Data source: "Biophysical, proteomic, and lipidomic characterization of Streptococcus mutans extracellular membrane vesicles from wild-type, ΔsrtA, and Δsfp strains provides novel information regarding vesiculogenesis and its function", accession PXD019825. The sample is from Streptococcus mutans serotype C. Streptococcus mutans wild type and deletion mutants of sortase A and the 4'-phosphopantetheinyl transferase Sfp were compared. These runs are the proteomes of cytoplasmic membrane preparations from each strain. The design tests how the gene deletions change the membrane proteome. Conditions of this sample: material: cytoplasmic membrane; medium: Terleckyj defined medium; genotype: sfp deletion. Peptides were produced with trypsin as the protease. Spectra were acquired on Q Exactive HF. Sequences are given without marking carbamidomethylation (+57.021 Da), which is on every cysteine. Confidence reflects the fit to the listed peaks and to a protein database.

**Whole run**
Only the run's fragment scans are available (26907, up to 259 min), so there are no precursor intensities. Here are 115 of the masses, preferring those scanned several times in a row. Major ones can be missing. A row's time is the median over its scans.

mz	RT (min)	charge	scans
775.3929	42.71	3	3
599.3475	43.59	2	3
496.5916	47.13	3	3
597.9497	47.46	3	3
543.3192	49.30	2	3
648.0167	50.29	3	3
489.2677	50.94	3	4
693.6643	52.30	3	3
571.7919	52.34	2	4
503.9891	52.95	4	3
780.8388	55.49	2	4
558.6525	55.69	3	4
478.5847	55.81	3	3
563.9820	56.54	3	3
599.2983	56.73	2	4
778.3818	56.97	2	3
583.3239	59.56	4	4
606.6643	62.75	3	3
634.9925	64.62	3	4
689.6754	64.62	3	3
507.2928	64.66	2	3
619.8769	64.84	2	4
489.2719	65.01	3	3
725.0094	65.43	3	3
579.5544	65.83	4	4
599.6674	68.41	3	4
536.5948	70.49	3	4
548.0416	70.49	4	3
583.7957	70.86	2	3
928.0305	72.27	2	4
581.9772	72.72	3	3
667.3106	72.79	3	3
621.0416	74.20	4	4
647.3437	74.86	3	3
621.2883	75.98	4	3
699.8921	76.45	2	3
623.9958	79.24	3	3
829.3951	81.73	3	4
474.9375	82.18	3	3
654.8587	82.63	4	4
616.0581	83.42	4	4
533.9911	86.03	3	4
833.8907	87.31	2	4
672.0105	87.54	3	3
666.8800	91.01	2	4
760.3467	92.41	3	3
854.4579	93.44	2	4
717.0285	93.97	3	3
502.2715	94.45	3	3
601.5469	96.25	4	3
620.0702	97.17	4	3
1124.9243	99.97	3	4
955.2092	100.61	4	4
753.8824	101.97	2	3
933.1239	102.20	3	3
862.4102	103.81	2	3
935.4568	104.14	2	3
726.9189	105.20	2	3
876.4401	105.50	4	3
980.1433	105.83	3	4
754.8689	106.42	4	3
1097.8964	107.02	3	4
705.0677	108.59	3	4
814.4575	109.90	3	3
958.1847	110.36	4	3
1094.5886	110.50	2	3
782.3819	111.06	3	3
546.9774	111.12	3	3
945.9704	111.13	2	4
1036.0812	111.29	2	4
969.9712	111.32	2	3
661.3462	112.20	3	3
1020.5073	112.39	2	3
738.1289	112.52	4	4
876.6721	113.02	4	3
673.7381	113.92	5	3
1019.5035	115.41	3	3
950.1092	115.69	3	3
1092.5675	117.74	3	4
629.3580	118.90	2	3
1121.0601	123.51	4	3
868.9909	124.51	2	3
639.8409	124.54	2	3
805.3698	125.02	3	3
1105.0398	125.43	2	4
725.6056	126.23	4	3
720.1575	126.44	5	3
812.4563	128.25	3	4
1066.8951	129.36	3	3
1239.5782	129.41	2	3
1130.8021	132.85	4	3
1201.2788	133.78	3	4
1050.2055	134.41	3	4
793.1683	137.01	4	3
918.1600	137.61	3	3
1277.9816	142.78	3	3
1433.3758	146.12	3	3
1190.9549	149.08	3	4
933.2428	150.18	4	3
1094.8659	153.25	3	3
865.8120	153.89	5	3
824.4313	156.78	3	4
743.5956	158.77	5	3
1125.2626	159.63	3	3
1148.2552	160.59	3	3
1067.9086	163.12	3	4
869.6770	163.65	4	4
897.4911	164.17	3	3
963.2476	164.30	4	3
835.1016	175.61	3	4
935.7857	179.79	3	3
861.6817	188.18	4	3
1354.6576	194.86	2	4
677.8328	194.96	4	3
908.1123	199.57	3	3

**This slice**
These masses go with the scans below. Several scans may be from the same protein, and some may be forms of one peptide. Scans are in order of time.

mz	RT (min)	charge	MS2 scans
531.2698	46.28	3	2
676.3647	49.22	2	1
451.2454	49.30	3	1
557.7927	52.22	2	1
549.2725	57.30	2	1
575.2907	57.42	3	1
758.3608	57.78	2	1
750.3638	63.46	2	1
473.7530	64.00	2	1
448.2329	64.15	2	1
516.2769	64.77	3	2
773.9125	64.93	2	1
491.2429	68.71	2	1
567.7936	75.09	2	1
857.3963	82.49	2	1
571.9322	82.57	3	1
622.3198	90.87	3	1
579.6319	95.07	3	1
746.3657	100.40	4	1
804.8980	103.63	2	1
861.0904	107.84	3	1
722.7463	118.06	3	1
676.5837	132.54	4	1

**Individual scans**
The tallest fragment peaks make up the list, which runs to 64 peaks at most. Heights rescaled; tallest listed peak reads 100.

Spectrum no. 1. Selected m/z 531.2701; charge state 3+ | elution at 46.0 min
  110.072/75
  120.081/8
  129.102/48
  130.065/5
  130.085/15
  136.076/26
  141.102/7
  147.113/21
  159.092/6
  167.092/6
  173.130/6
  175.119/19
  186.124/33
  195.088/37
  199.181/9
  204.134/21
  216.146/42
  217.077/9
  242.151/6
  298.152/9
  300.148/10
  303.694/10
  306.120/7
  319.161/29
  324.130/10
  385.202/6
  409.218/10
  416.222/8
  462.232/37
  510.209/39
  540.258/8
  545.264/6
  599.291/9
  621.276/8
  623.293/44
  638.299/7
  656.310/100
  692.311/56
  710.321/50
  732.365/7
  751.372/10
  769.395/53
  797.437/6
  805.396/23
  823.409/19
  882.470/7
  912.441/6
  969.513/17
Fragment assignments: 147.11 (y1), 204.13 (y2), 462.23 (y5), 599.29 (y6), 300.15 (y6^2), 656.31 (y7), 769.40 (y8), 385.20 (y8^2), 969.51 (y10), 195.09 (b2), 324.13 (b3), 510.21 (b4), 623.29 (b5), 710.32 (b6), 823.41 (b7), 129.10 (y1-H2O), 130.09 (y1-NH3), 186.12 (y2-H2O), 638.30 (y7-H2O), 306.12 (b3-H2O), 692.31 (b6-H2O), 805.40 (b7-H2O), 167.09 (a2), 110.07 (H immonium), 159.09 (W immonium)
Best match: HGEWLSIIGHNGSGK
ID confidence: secure, 99%

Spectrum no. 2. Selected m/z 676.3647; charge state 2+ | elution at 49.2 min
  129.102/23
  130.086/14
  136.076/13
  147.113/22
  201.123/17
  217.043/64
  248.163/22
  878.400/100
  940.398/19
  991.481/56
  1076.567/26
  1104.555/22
Fragment assignments: 147.11 (y1), 248.16 (y2), 878.40 (b7), 991.48 (b8), 1104.56 (b9), 129.10 (y1-H2O), 130.09 (y1-NH3), 1076.57 (a9), 136.08 (Y immonium)
Best match: RLENYSDLLTK
ID confidence: probable, 90%

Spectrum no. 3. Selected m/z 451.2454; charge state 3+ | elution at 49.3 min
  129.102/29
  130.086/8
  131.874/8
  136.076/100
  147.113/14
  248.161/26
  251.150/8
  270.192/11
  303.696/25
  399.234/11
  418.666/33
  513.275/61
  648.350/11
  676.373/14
Fragment assignments: 147.11 (y1), 248.16 (y2), 270.19 (b2), 399.23 (b3), 513.28 (b4), 129.10 (y1-H2O), 130.09 (y1-NH3), 136.08 (Y immonium)
Best match: RLENYSDLLTK
ID confidence: secure, 99%

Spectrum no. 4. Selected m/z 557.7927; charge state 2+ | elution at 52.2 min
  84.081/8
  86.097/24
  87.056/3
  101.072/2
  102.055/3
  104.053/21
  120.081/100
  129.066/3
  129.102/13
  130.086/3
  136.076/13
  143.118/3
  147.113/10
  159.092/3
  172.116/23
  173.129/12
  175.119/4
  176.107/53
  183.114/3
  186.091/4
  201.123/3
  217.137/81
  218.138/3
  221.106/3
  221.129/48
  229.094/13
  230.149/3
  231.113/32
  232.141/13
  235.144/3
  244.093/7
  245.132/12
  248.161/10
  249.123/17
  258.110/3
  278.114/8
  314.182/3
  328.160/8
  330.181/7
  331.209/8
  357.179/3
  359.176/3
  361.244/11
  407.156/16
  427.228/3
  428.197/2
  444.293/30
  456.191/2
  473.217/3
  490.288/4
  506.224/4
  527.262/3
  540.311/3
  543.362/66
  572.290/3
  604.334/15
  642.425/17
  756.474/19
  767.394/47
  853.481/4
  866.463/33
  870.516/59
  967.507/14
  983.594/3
Fragment assignments: 147.11 (y1), 248.16 (y2), 361.24 (y3), 490.29 (y4), 604.33 (y5), 767.39 (y6), 866.46 (y7), 967.51 (y8), 249.12 (b2), 129.10 (y1-H2O), 130.09 (y1-NH3), 230.15 (y2-H2O), 231.11 (b2-H2O), 330.18 (b3-H2O), 221.13 (a2), 173.13 (internal-TV-CO), 183.11 (internal-TV-H2O), 201.12 (internal-TV), 244.09 (internal-NE), 278.11 (internal-YN), 357.18 (internal-NEL), 407.16 (internal-YNE), 506.22 (internal-VYNE), 84.08 (K-NH3 immonium), 86.10 (L/I immonium), 87.06 (N immonium), 102.06 (E immonium), 120.08 (F immonium), 136.08 (Y immonium)
Best match: FTVYNELTK
ID confidence: secure, 99%
Another precursor seems to contribute: MINNVVLVGR, 2+, precursor 557.82. Ions: 175.12 (y1), 232.14 (y2), 245.13 (b2), 331.21 (y3), 359.18 (b3), 444.29 (y4), 473.22 (b4), 543.36 (y5), 572.29 (b5), 642.43 (y6), 756.47 (y7), 870.52 (y8), 983.59 (y9)

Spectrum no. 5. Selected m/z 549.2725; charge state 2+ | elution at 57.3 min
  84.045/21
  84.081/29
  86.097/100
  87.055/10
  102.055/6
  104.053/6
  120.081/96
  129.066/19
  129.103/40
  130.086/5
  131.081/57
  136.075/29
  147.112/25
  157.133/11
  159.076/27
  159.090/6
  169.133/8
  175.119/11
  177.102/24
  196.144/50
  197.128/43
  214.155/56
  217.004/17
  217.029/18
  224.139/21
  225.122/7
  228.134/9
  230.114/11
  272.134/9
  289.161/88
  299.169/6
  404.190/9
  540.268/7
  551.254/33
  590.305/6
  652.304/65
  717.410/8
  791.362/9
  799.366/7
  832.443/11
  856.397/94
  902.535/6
Fragment assignments: 175.12 (y1), 289.16 (y2), 404.19 (y3), 551.25 (y4), 652.30 (y5), 799.37 (y6), 856.40 (y7), 299.17 (b3), 272.13 (y2-NH3), 224.14 (b2-H2O), 225.12 (b2-NH3), 791.36 (b7-H2O), 214.16 (a2), 540.27 (precursor-H2O^2), 84.05 (Q-NH3 immonium), 86.10 (L/I immonium), 87.06 (N immonium), 120.08 (F immonium)
Best match: QIGFTFDNR
ID confidence: secure, 99%

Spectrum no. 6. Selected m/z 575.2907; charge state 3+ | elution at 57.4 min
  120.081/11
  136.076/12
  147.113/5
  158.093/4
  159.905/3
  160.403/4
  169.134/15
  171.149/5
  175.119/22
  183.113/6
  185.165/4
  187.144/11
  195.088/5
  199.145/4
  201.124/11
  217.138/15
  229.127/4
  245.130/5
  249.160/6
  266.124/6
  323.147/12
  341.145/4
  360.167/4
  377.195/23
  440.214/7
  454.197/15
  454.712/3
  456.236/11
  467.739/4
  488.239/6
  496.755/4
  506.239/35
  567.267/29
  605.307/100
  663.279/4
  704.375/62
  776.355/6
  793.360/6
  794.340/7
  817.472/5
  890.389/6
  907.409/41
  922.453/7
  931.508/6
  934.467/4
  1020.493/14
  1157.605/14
Fragment assignments: 175.12 (y1), 377.20 (y3), 506.24 (y4), 605.31 (y5), 704.38 (y6), 817.47 (y7), 931.51 (y8), 1157.61 (y10), 245.13 (b2), 567.27 (b5), 793.36 (b7), 907.41 (b8), 1020.49 (b9), 158.09 (y1-NH3), 229.13 (y2-NH3), 360.17 (y3-NH3), 890.39 (b8-NH3), 217.14 (a2), 171.15 (internal-VV-CO), 195.09 (internal-GH), 199.15 (internal-VV), 266.12 (internal-HQ), 323.15 (internal-GHQ), 341.15 (internal-PEN)
Best match: IMGHQPENIVVEMAR
ID confidence: secure, 99%

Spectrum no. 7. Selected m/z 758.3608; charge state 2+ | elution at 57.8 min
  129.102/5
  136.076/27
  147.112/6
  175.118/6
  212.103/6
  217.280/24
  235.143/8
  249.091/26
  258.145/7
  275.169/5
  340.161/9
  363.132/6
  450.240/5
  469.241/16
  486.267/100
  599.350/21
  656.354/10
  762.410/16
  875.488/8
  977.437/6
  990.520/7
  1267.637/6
Fragment assignments: 147.11 (y1), 275.17 (y2), 486.27 (y4), 599.35 (y5), 762.41 (y6), 875.49 (y7), 990.52 (y8), 1267.64 (y10), 249.09 (b2), 363.13 (b3), 129.10 (y1-H2O), 258.15 (y2-NH3), 469.24 (y4-NH3), 212.10 (internal-PN), 340.16 (internal-PNQ), 136.08 (Y immonium)
Best match: M[Oxidation]TNYDLYLPNQK
ID confidence: secure, 99%

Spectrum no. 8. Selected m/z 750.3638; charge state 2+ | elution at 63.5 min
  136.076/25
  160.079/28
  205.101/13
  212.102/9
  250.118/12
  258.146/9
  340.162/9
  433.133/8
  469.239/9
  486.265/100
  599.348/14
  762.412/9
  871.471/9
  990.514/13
Against scan 7, the neutral mass is about 15.99 Da lighter. The peaks in common include scan 7's y4, y5, y6 and y8.
Fragment assignments: 486.27 (y4), 599.35 (y5), 762.41 (y6), 990.51 (y8), 258.15 (y2-NH3), 469.24 (y4-NH3), 205.10 (a2), 212.10 (internal-PN), 340.16 (internal-PNQ), 136.08 (Y immonium)
Best match: MTNYDLYLPNQK
ID confidence: probable, 90%

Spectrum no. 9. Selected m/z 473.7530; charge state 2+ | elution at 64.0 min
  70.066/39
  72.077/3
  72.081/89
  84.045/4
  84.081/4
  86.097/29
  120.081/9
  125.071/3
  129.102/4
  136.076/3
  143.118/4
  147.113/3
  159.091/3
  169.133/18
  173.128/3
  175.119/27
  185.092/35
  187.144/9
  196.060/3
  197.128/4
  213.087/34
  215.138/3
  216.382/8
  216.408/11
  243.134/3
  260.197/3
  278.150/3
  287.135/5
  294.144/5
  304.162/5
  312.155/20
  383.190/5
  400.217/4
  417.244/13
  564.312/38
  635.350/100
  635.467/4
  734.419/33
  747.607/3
Fragment assignments: 175.12 (y1), 304.16 (y2), 417.24 (y3), 564.31 (y4), 635.35 (y5), 734.42 (y6), 213.09 (b2), 312.16 (b3), 383.19 (b4), 287.14 (y2-NH3), 400.22 (y3-NH3), 294.14 (b3-H2O), 185.09 (a2), 169.13 (internal-PV-CO), 197.13 (internal-PV), 215.14 (internal-LE-CO), 243.13 (internal-LE), 70.07 (P immonium), 72.08 (V immonium), 84.05 (E-H2O immonium), 86.10 (L/I immonium), 120.08 (F immonium)
Best match: DPVAFLER
ID confidence: secure, 99%

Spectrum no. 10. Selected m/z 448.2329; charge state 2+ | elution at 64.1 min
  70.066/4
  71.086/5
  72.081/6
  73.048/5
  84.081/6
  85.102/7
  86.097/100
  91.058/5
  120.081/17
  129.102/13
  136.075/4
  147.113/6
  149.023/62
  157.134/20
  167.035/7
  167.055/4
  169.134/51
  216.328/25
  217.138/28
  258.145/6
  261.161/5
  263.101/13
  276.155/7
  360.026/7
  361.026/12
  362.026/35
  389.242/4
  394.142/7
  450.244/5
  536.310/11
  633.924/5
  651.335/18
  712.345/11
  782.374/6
Fragment assignments: 147.11 (y1), 276.16 (y2), 389.24 (y3), 536.31 (y4), 651.34 (y5), 782.37 (y6), 129.10 (y1-H2O), 258.15 (y2-H2O), 217.14 (a2), 394.14 (internal-MDF), 84.08 (K-NH3 immonium), 86.10 (L/I immonium), 120.08 (F immonium)
Best match: LMDFLEK
ID confidence: secure, 99%

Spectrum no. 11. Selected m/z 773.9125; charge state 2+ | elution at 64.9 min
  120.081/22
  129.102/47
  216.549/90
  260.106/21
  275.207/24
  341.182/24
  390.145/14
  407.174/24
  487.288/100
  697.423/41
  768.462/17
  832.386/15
Fragment assignments: 275.21 (y2), 487.29 (y4), 697.42 (y6), 768.46 (y7), 260.11 (b2), 407.17 (b3), 129.10 (y1-H2O), 390.15 (b3-NH3), 832.39 (b7-H2O), 341.18 (internal-PDK), 120.08 (F immonium)
Best match: QMFMQLAPIPDKK
ID confidence: secure, 99%

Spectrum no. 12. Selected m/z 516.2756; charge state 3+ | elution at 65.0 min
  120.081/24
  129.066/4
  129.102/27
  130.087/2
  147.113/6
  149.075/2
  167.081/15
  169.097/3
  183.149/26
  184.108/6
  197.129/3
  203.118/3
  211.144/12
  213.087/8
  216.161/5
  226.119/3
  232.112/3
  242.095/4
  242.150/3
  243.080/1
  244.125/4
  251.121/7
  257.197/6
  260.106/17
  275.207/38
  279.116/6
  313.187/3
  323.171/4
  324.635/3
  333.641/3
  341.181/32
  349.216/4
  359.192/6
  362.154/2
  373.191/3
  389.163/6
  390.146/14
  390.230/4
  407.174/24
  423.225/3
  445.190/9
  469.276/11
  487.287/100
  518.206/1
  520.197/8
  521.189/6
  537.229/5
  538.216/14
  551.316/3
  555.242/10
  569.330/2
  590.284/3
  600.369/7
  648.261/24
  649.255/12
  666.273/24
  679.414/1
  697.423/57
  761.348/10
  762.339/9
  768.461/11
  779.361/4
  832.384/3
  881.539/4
The same neutral mass as scan 11, at another charge and at about the same time. Shared peaks include that scan's b2, b3, y2, y4, y6 and y7.
Fragment assignments: 147.11 (y1), 275.21 (y2), 390.23 (y3), 487.29 (y4), 600.37 (y5), 697.42 (y6), 349.22 (y6^2), 768.46 (y7), 881.54 (y8), 260.11 (b2), 407.17 (b3), 538.22 (b4), 666.27 (b5), 779.36 (b6), 129.10 (y1-H2O), 130.09 (y1-NH3), 257.20 (y2-H2O), 469.28 (y4-H2O), 679.41 (y6-H2O), 242.10 (b2-H2O), 243.08 (b2-NH3), 389.16 (b3-H2O), 390.15 (b3-NH3), 521.19 (b4-NH3), 648.26 (b5-H2O), 761.35 (b6-H2O), 832.38 (b7-H2O), 232.11 (a2), 169.10 (internal-AP), 183.15 (internal-PI-CO), 211.14 (internal-PI), 213.09 (internal-PD), 242.15 (internal-QL), 251.12 (internal-MF-CO), 279.12 (internal-MF), 313.19 (internal-QLA), 341.18 (internal-PDK), 373.19 (internal-MQL), 423.23 (internal-PIPD), 551.32 (internal-PIPDK), 120.08 (F immonium)
Best match: QMFMQLAPIPDKK
ID confidence: secure, 99%

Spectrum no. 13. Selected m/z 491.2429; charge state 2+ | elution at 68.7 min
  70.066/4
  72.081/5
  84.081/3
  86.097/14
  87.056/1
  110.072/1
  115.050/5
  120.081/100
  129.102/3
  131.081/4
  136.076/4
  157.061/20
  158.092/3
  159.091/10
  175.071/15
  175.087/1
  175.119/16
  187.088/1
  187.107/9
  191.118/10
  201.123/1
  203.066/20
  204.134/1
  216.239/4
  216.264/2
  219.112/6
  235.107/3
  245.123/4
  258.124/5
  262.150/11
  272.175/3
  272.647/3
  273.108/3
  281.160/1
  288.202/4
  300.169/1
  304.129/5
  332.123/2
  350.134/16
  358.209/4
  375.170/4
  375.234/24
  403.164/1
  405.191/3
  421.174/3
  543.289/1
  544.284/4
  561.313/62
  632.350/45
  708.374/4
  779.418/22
Fragment assignments: 175.12 (y1), 262.15 (y2), 375.23 (y3), 561.31 (y4), 281.16 (y4^2), 632.35 (y5), 779.42 (y6), 203.07 (b2), 350.13 (b3), 421.17 (b4), 158.09 (y1-NH3), 245.12 (y2-NH3), 358.21 (y3-NH3), 544.28 (y4-NH3), 272.65 (y4-NH3^2), 332.12 (b3-H2O), 403.16 (b4-H2O), 175.07 (a2), 191.12 (internal-FA-CO), 201.12 (internal-LS), 219.11 (internal-FA), 258.12 (internal-AW), 272.18 (internal-WL-CO), 300.17 (internal-WL), 405.19 (internal-FAW), 86.10 (L/I immonium), 120.08 (F immonium), 159.09 (W immonium)
Best match: SDFAWLSR
ID confidence: secure, 99%

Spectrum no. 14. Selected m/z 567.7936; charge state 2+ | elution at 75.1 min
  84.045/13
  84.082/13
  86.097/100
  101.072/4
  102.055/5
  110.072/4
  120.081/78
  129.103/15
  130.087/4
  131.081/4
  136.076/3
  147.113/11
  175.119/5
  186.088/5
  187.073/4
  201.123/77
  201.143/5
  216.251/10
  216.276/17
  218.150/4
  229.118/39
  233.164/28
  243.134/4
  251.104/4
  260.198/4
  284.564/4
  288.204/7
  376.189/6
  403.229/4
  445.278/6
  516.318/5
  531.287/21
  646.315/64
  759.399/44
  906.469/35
Fragment assignments: 175.12 (y1), 288.20 (y2), 531.29 (y4), 646.32 (y5), 759.40 (y6), 906.47 (y7), 229.12 (b2), 376.19 (b3), 201.12 (a2), 243.13 (internal-EI), 84.05 (E-H2O immonium), 86.10 (L/I immonium), 102.06 (E immonium), 120.08 (F immonium)
Best match: DLFIN[Deamidated]NEIR
ID confidence: secure, 98%

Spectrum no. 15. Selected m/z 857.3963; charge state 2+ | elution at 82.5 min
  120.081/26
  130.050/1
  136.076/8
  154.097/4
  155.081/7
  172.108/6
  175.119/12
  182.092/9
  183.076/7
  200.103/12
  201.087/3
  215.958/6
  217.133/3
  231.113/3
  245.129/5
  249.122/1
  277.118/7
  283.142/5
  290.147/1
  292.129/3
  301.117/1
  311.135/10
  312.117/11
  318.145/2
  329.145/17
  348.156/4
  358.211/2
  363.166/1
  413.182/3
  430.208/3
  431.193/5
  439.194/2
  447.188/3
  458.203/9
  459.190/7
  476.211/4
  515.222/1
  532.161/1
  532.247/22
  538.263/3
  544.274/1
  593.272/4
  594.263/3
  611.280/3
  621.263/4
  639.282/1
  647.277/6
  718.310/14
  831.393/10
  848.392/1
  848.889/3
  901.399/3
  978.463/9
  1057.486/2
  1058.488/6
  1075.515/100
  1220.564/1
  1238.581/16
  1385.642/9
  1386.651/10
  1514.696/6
Fragment assignments: 175.12 (y1), 290.15 (y2), 532.25 (y4), 647.28 (y5), 718.31 (y6), 831.39 (y7), 978.46 (y8), 1075.52 (y9), 538.26 (y9^2), 1238.58 (y10), 1385.64 (y11), 1514.70 (y12), 200.10 (b2), 329.15 (b3), 476.21 (b4), 639.28 (b5), 515.22 (y4-NH3), 1058.49 (y9-NH3), 1220.56 (y10-H2O), 611.28 (y10-NH3^2), 182.09 (b2-H2O), 183.08 (b2-NH3), 311.14 (b3-H2O), 312.12 (b3-NH3), 458.20 (b4-H2O), 459.19 (b4-NH3), 621.26 (b5-H2O), 172.11 (a2), 848.39 (precursor-H2O^2), 848.89 (precursor-NH3^2), 201.09 (internal-AE), 217.13 (internal-PF-CO), 245.13 (internal-PF), 249.12 (internal-EF-CO), 277.12 (internal-EF), 348.16 (internal-AEF), 358.21 (internal-PFL), 544.27 (internal-PFLAD), 120.08 (F immonium), 136.08 (Y immonium), 1386.65 (y11 M+1)
Best match: QAEFYPFLADNQDR
ID confidence: secure, 99%

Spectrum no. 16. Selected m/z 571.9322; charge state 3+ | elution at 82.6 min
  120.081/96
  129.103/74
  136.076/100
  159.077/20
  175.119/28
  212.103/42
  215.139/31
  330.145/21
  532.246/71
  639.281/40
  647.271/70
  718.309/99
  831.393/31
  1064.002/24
Same neutral mass as scan 15, in a different charge state and at about the same time. The peaks in common include scan 15's b5, y1, y4, y5, y6 and y7.
Fragment assignments: 175.12 (y1), 532.25 (y4), 647.27 (y5), 718.31 (y6), 831.39 (y7), 639.28 (b5), 120.08 (F immonium), 136.08 (Y immonium)
Best match: QAEFYPFLADNQDR
ID confidence: probable, 90%

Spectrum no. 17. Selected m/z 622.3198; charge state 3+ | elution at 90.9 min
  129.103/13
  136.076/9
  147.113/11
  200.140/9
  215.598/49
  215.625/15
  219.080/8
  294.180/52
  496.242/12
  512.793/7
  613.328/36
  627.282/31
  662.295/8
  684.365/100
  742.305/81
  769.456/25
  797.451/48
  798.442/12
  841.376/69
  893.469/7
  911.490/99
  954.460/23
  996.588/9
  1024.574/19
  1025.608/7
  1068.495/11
Fragment assignments: 147.11 (y1), 294.18 (y2), 496.24 (y4), 627.28 (y5), 742.31 (y6), 841.38 (y7), 954.46 (y8), 1068.50 (y9), 613.33 (b5), 684.37 (b6), 797.45 (b7), 911.49 (b8), 1024.57 (b9), 512.79 (b9^2), 129.10 (y1-H2O), 769.46 (a7), 996.59 (a9), 219.08 (internal-MS)
Best match: ERVVEALNLVDMSDFK
ID confidence: secure, 99%

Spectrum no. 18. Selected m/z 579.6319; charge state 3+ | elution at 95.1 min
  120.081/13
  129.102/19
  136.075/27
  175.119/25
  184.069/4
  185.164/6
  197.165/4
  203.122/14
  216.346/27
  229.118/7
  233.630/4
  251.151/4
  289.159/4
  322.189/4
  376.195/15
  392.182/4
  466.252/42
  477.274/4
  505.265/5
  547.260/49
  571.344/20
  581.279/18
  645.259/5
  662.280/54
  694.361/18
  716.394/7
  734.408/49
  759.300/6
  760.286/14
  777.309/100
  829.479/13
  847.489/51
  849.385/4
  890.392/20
Fragment assignments: 175.12 (y1), 289.16 (y2), 376.20 (y3), 547.26 (y5), 662.28 (y6), 777.31 (y7), 890.39 (y8), 571.34 (b5), 734.41 (b6), 847.49 (b7), 645.26 (y6-NH3), 759.30 (y7-H2O), 760.29 (y7-NH3), 716.39 (b6-H2O), 829.48 (b7-H2O), 229.12 (internal-LD), 392.18 (internal-LDY), 505.27 (internal-ILDY), 136.08 (Y immonium)
Best match: KTILDYLIDDGNSNR
ID confidence: secure, 99%

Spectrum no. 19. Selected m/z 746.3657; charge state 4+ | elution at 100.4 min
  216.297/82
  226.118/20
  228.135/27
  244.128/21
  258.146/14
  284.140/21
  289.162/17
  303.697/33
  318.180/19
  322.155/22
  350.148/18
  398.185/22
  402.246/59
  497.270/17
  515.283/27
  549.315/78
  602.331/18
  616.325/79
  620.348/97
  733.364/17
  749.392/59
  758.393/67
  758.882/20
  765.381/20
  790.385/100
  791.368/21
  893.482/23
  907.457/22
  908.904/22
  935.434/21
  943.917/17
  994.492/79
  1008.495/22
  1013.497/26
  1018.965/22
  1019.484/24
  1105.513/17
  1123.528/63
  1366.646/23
Fragment assignments: 289.16 (y2), 402.25 (y3), 549.32 (y4), 620.35 (y5), 749.39 (y6), 907.46 (y8), 994.49 (y9), 1123.53 (y10), 1366.65 (y12), 733.36 (y13^2), 515.28 (b5), 258.15 (b5^2), 616.33 (b6), 1013.50 (b9), 1105.51 (y10-H2O), 497.27 (b5-H2O), 228.14 (internal-IN), 244.13 (internal-DK), 284.14 (internal-PW)
Best match: SADKITPWNFDEIVDKESSAEAFINR
ID confidence: secure, 99%

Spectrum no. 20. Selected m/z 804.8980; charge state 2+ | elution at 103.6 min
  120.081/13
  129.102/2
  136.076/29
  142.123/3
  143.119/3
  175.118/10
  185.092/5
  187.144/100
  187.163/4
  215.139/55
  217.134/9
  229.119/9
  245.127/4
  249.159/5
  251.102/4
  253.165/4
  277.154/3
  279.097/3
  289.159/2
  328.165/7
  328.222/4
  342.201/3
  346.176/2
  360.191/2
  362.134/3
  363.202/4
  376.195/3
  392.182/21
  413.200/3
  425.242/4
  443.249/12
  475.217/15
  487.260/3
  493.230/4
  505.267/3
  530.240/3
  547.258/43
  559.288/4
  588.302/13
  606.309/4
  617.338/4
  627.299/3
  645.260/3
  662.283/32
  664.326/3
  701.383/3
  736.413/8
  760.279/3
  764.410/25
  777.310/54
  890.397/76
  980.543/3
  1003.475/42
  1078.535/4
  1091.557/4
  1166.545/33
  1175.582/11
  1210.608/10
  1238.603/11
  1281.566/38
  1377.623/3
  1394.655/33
Relative to scan 18, this peptide measures about 128.09 Da lighter. The peaks in common include that scan's y1, y2, y3, y5, y6, y7 and y8. Shifted by that mass: that scan's b5 to 443.25 (b4 here), b6 to 606.31 (b5 here).
Fragment assignments: 175.12 (y1), 289.16 (y2), 376.20 (y3), 547.26 (y5), 662.28 (y6), 777.31 (y7), 890.40 (y8), 1003.48 (y9), 1166.55 (y10), 1281.57 (y11), 1394.66 (y12), 215.14 (b2), 328.22 (b3), 443.25 (b4), 606.31 (b5), 530.24 (y5-NH3), 645.26 (y6-NH3), 760.28 (y7-NH3), 493.23 (y9-H2O^2), 1377.62 (y12-NH3), 425.24 (b4-H2O), 588.30 (b5-H2O), 701.38 (b6-H2O), 187.14 (a2), 229.12 (internal-LD), 249.16 (internal-YL-CO), 251.10 (internal-DY-CO), 277.15 (internal-YL), 279.10 (internal-DY), 342.20 (internal-ILD), 392.18 (internal-LDY), 505.27 (internal-ILDY), 136.08 (Y immonium)
Best match: TILDYLIDDGNSNR
ID confidence: secure, 99%

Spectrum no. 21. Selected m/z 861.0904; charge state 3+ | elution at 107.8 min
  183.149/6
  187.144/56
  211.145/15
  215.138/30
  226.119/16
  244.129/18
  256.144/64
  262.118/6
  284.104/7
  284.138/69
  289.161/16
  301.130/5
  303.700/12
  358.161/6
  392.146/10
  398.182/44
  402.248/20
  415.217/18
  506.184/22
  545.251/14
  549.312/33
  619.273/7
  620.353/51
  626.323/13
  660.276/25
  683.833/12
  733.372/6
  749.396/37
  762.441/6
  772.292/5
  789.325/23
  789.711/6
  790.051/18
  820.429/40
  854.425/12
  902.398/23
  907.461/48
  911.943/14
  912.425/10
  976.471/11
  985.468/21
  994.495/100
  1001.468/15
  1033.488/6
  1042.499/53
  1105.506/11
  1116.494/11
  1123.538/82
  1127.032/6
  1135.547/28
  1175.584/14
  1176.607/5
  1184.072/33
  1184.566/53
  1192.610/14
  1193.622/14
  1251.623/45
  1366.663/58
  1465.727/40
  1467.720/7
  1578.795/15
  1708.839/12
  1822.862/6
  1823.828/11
Against scan 19, this peptide measures about 401.18 Da lighter. The peaks in common include that scan's y4, y5, y6, y8, y9, y10, y12 and y13^2. Moved by the same mass: scan 19's b6 to 215.14 (b2 here).
Fragment assignments: 289.16 (y2), 402.25 (y3), 549.31 (y4), 620.35 (y5), 749.40 (y6), 820.43 (y7), 907.46 (y8), 994.50 (y9), 1123.54 (y10), 1251.62 (y11), 626.32 (y11^2), 1366.66 (y12), 683.83 (y12^2), 1465.73 (y13), 733.37 (y13^2), 1578.80 (y14), 854.43 (y15^2), 1822.86 (y16), 911.94 (y16^2), 985.47 (y17^2), 1042.50 (y18^2), 1135.55 (y19^2), 1184.07 (y20^2), 789.71 (y20^3), 215.14 (b2), 976.47 (y9-H2O), 1105.51 (y10-H2O), 1033.49 (y18-H2O^2), 1127.03 (y19-NH3^2), 187.14 (a2), 244.13 (internal-DK), 256.14 (internal-PW-CO), 262.12 (internal-NF), 284.14 (internal-PW), 301.13 (internal-WN), 358.16 (internal-DEI), 392.15 (internal-FDE), 398.18 (internal-PWN), 545.25 (internal-PWNF), 660.28 (internal-PWNFD), 789.33 (internal-PWNFDE), 1184.57 (y20^2 M+1)
Best match: ITPWNFDEIVDKESSAEAFINR
ID confidence: secure, 99%

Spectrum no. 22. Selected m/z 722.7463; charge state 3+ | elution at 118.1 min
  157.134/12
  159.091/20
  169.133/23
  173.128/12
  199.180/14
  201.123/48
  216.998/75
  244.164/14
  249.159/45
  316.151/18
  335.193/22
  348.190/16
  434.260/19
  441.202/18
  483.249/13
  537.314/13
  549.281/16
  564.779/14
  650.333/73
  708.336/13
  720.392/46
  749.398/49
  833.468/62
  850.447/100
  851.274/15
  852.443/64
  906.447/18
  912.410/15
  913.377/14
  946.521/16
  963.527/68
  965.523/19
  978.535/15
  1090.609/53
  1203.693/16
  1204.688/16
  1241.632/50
Fragment assignments: 335.19 (y3), 434.26 (y4), 549.28 (y5), 650.33 (y6), 749.40 (y7), 850.45 (y8), 963.53 (y9), 720.39 (b6), 833.47 (b7), 1090.61 (b10), 1203.69 (b11), 946.52 (y9-NH3), 173.13 (internal-SI-CO), 201.12 (internal-SI), 316.15 (internal-DSI), 1204.69 (b11 M+1)
Best match: KLYDSILLSGILTVTDVSTK
ID confidence: secure, 99%

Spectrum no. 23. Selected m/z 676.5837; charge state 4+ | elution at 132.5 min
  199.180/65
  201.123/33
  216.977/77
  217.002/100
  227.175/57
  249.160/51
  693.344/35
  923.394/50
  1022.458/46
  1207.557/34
Fragment assignments: 693.34 (y5), 923.39 (y7), 1022.46 (y8), 227.18 (b2), 199.18 (a2)
Best match: ILYLQEIFSEEMGKVDDSFFHR
ID confidence: uncertain, 60%
Alternatives: something unlisted (uncertain, 40%)

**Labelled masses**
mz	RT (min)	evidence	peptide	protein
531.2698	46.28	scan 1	HGEWLSIIGHNGSGK	ecfA1
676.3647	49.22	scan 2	RLENYSDLLTK	cas9
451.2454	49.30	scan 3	RLENYSDLLTK	cas9
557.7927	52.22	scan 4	FTVYNELTK	cas9
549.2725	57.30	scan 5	QIGFTFDNR	ecfA1
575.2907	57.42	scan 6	IMGHQPENIVVEMAR	cas9
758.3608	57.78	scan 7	M[Oxidation]TNYDLYLPNQK	cas9
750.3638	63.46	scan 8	MTNYDLYLPNQK	cas9
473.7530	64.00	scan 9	DPVAFLER	cas9
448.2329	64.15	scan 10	LMDFLEK	cas9
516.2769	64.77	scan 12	QMFMQLAPIPDKK	infC
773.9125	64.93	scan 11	QMFMQLAPIPDKK	infC
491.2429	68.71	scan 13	SDFAWLSR	cas9
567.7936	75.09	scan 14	DLFIN[Deamidated]NEIR	infC
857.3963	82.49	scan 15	QAEFYPFLADNQDR	cas9
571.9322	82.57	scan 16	QAEFYPFLADNQDR	cas9
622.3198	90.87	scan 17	ERVVEALNLVDMSDFK	ecfA1
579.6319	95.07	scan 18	KTILDYLIDDGNSNR	cas9
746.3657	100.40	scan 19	SADKITPWNFDEIVDKESSAEAFINR	cas9
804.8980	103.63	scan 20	TILDYLIDDGNSNR	cas9
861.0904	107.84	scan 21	ITPWNFDEIVDKESSAEAFINR	cas9
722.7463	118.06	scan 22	KLYDSILLSGILTVTDVSTK	a variant or close relative of cas9
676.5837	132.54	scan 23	ILYLQEIFSEEMGKVDDSFFHR (uncertain)	cas9, if the peptide is right

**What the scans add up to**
- Scans 1, 5 and 17: 3 peptides of Energy-coupling factor transporter ATP-binding protein EcfA1 (ecfA1, Q8DRR9). These scans cover residues 33-47, 120-135 and 254-262 of its 280 residues.
- Scans 2, 3, 4, 6, 7, 8, 9, 10, 13, 15, 16, 18, 19, 20, 21 and 22: 13 peptides of CRISPR-associated endonuclease Cas9 (cas9, Q8DTE3) or of its close relatives. Scan 23 may belong here too.
- Scans 11, 12 and 14: 2 peptides of Translation initiation factor IF-3 (infC, Q8DV22). These scans cover residues 8-16 and 164-176 of its 176 residues.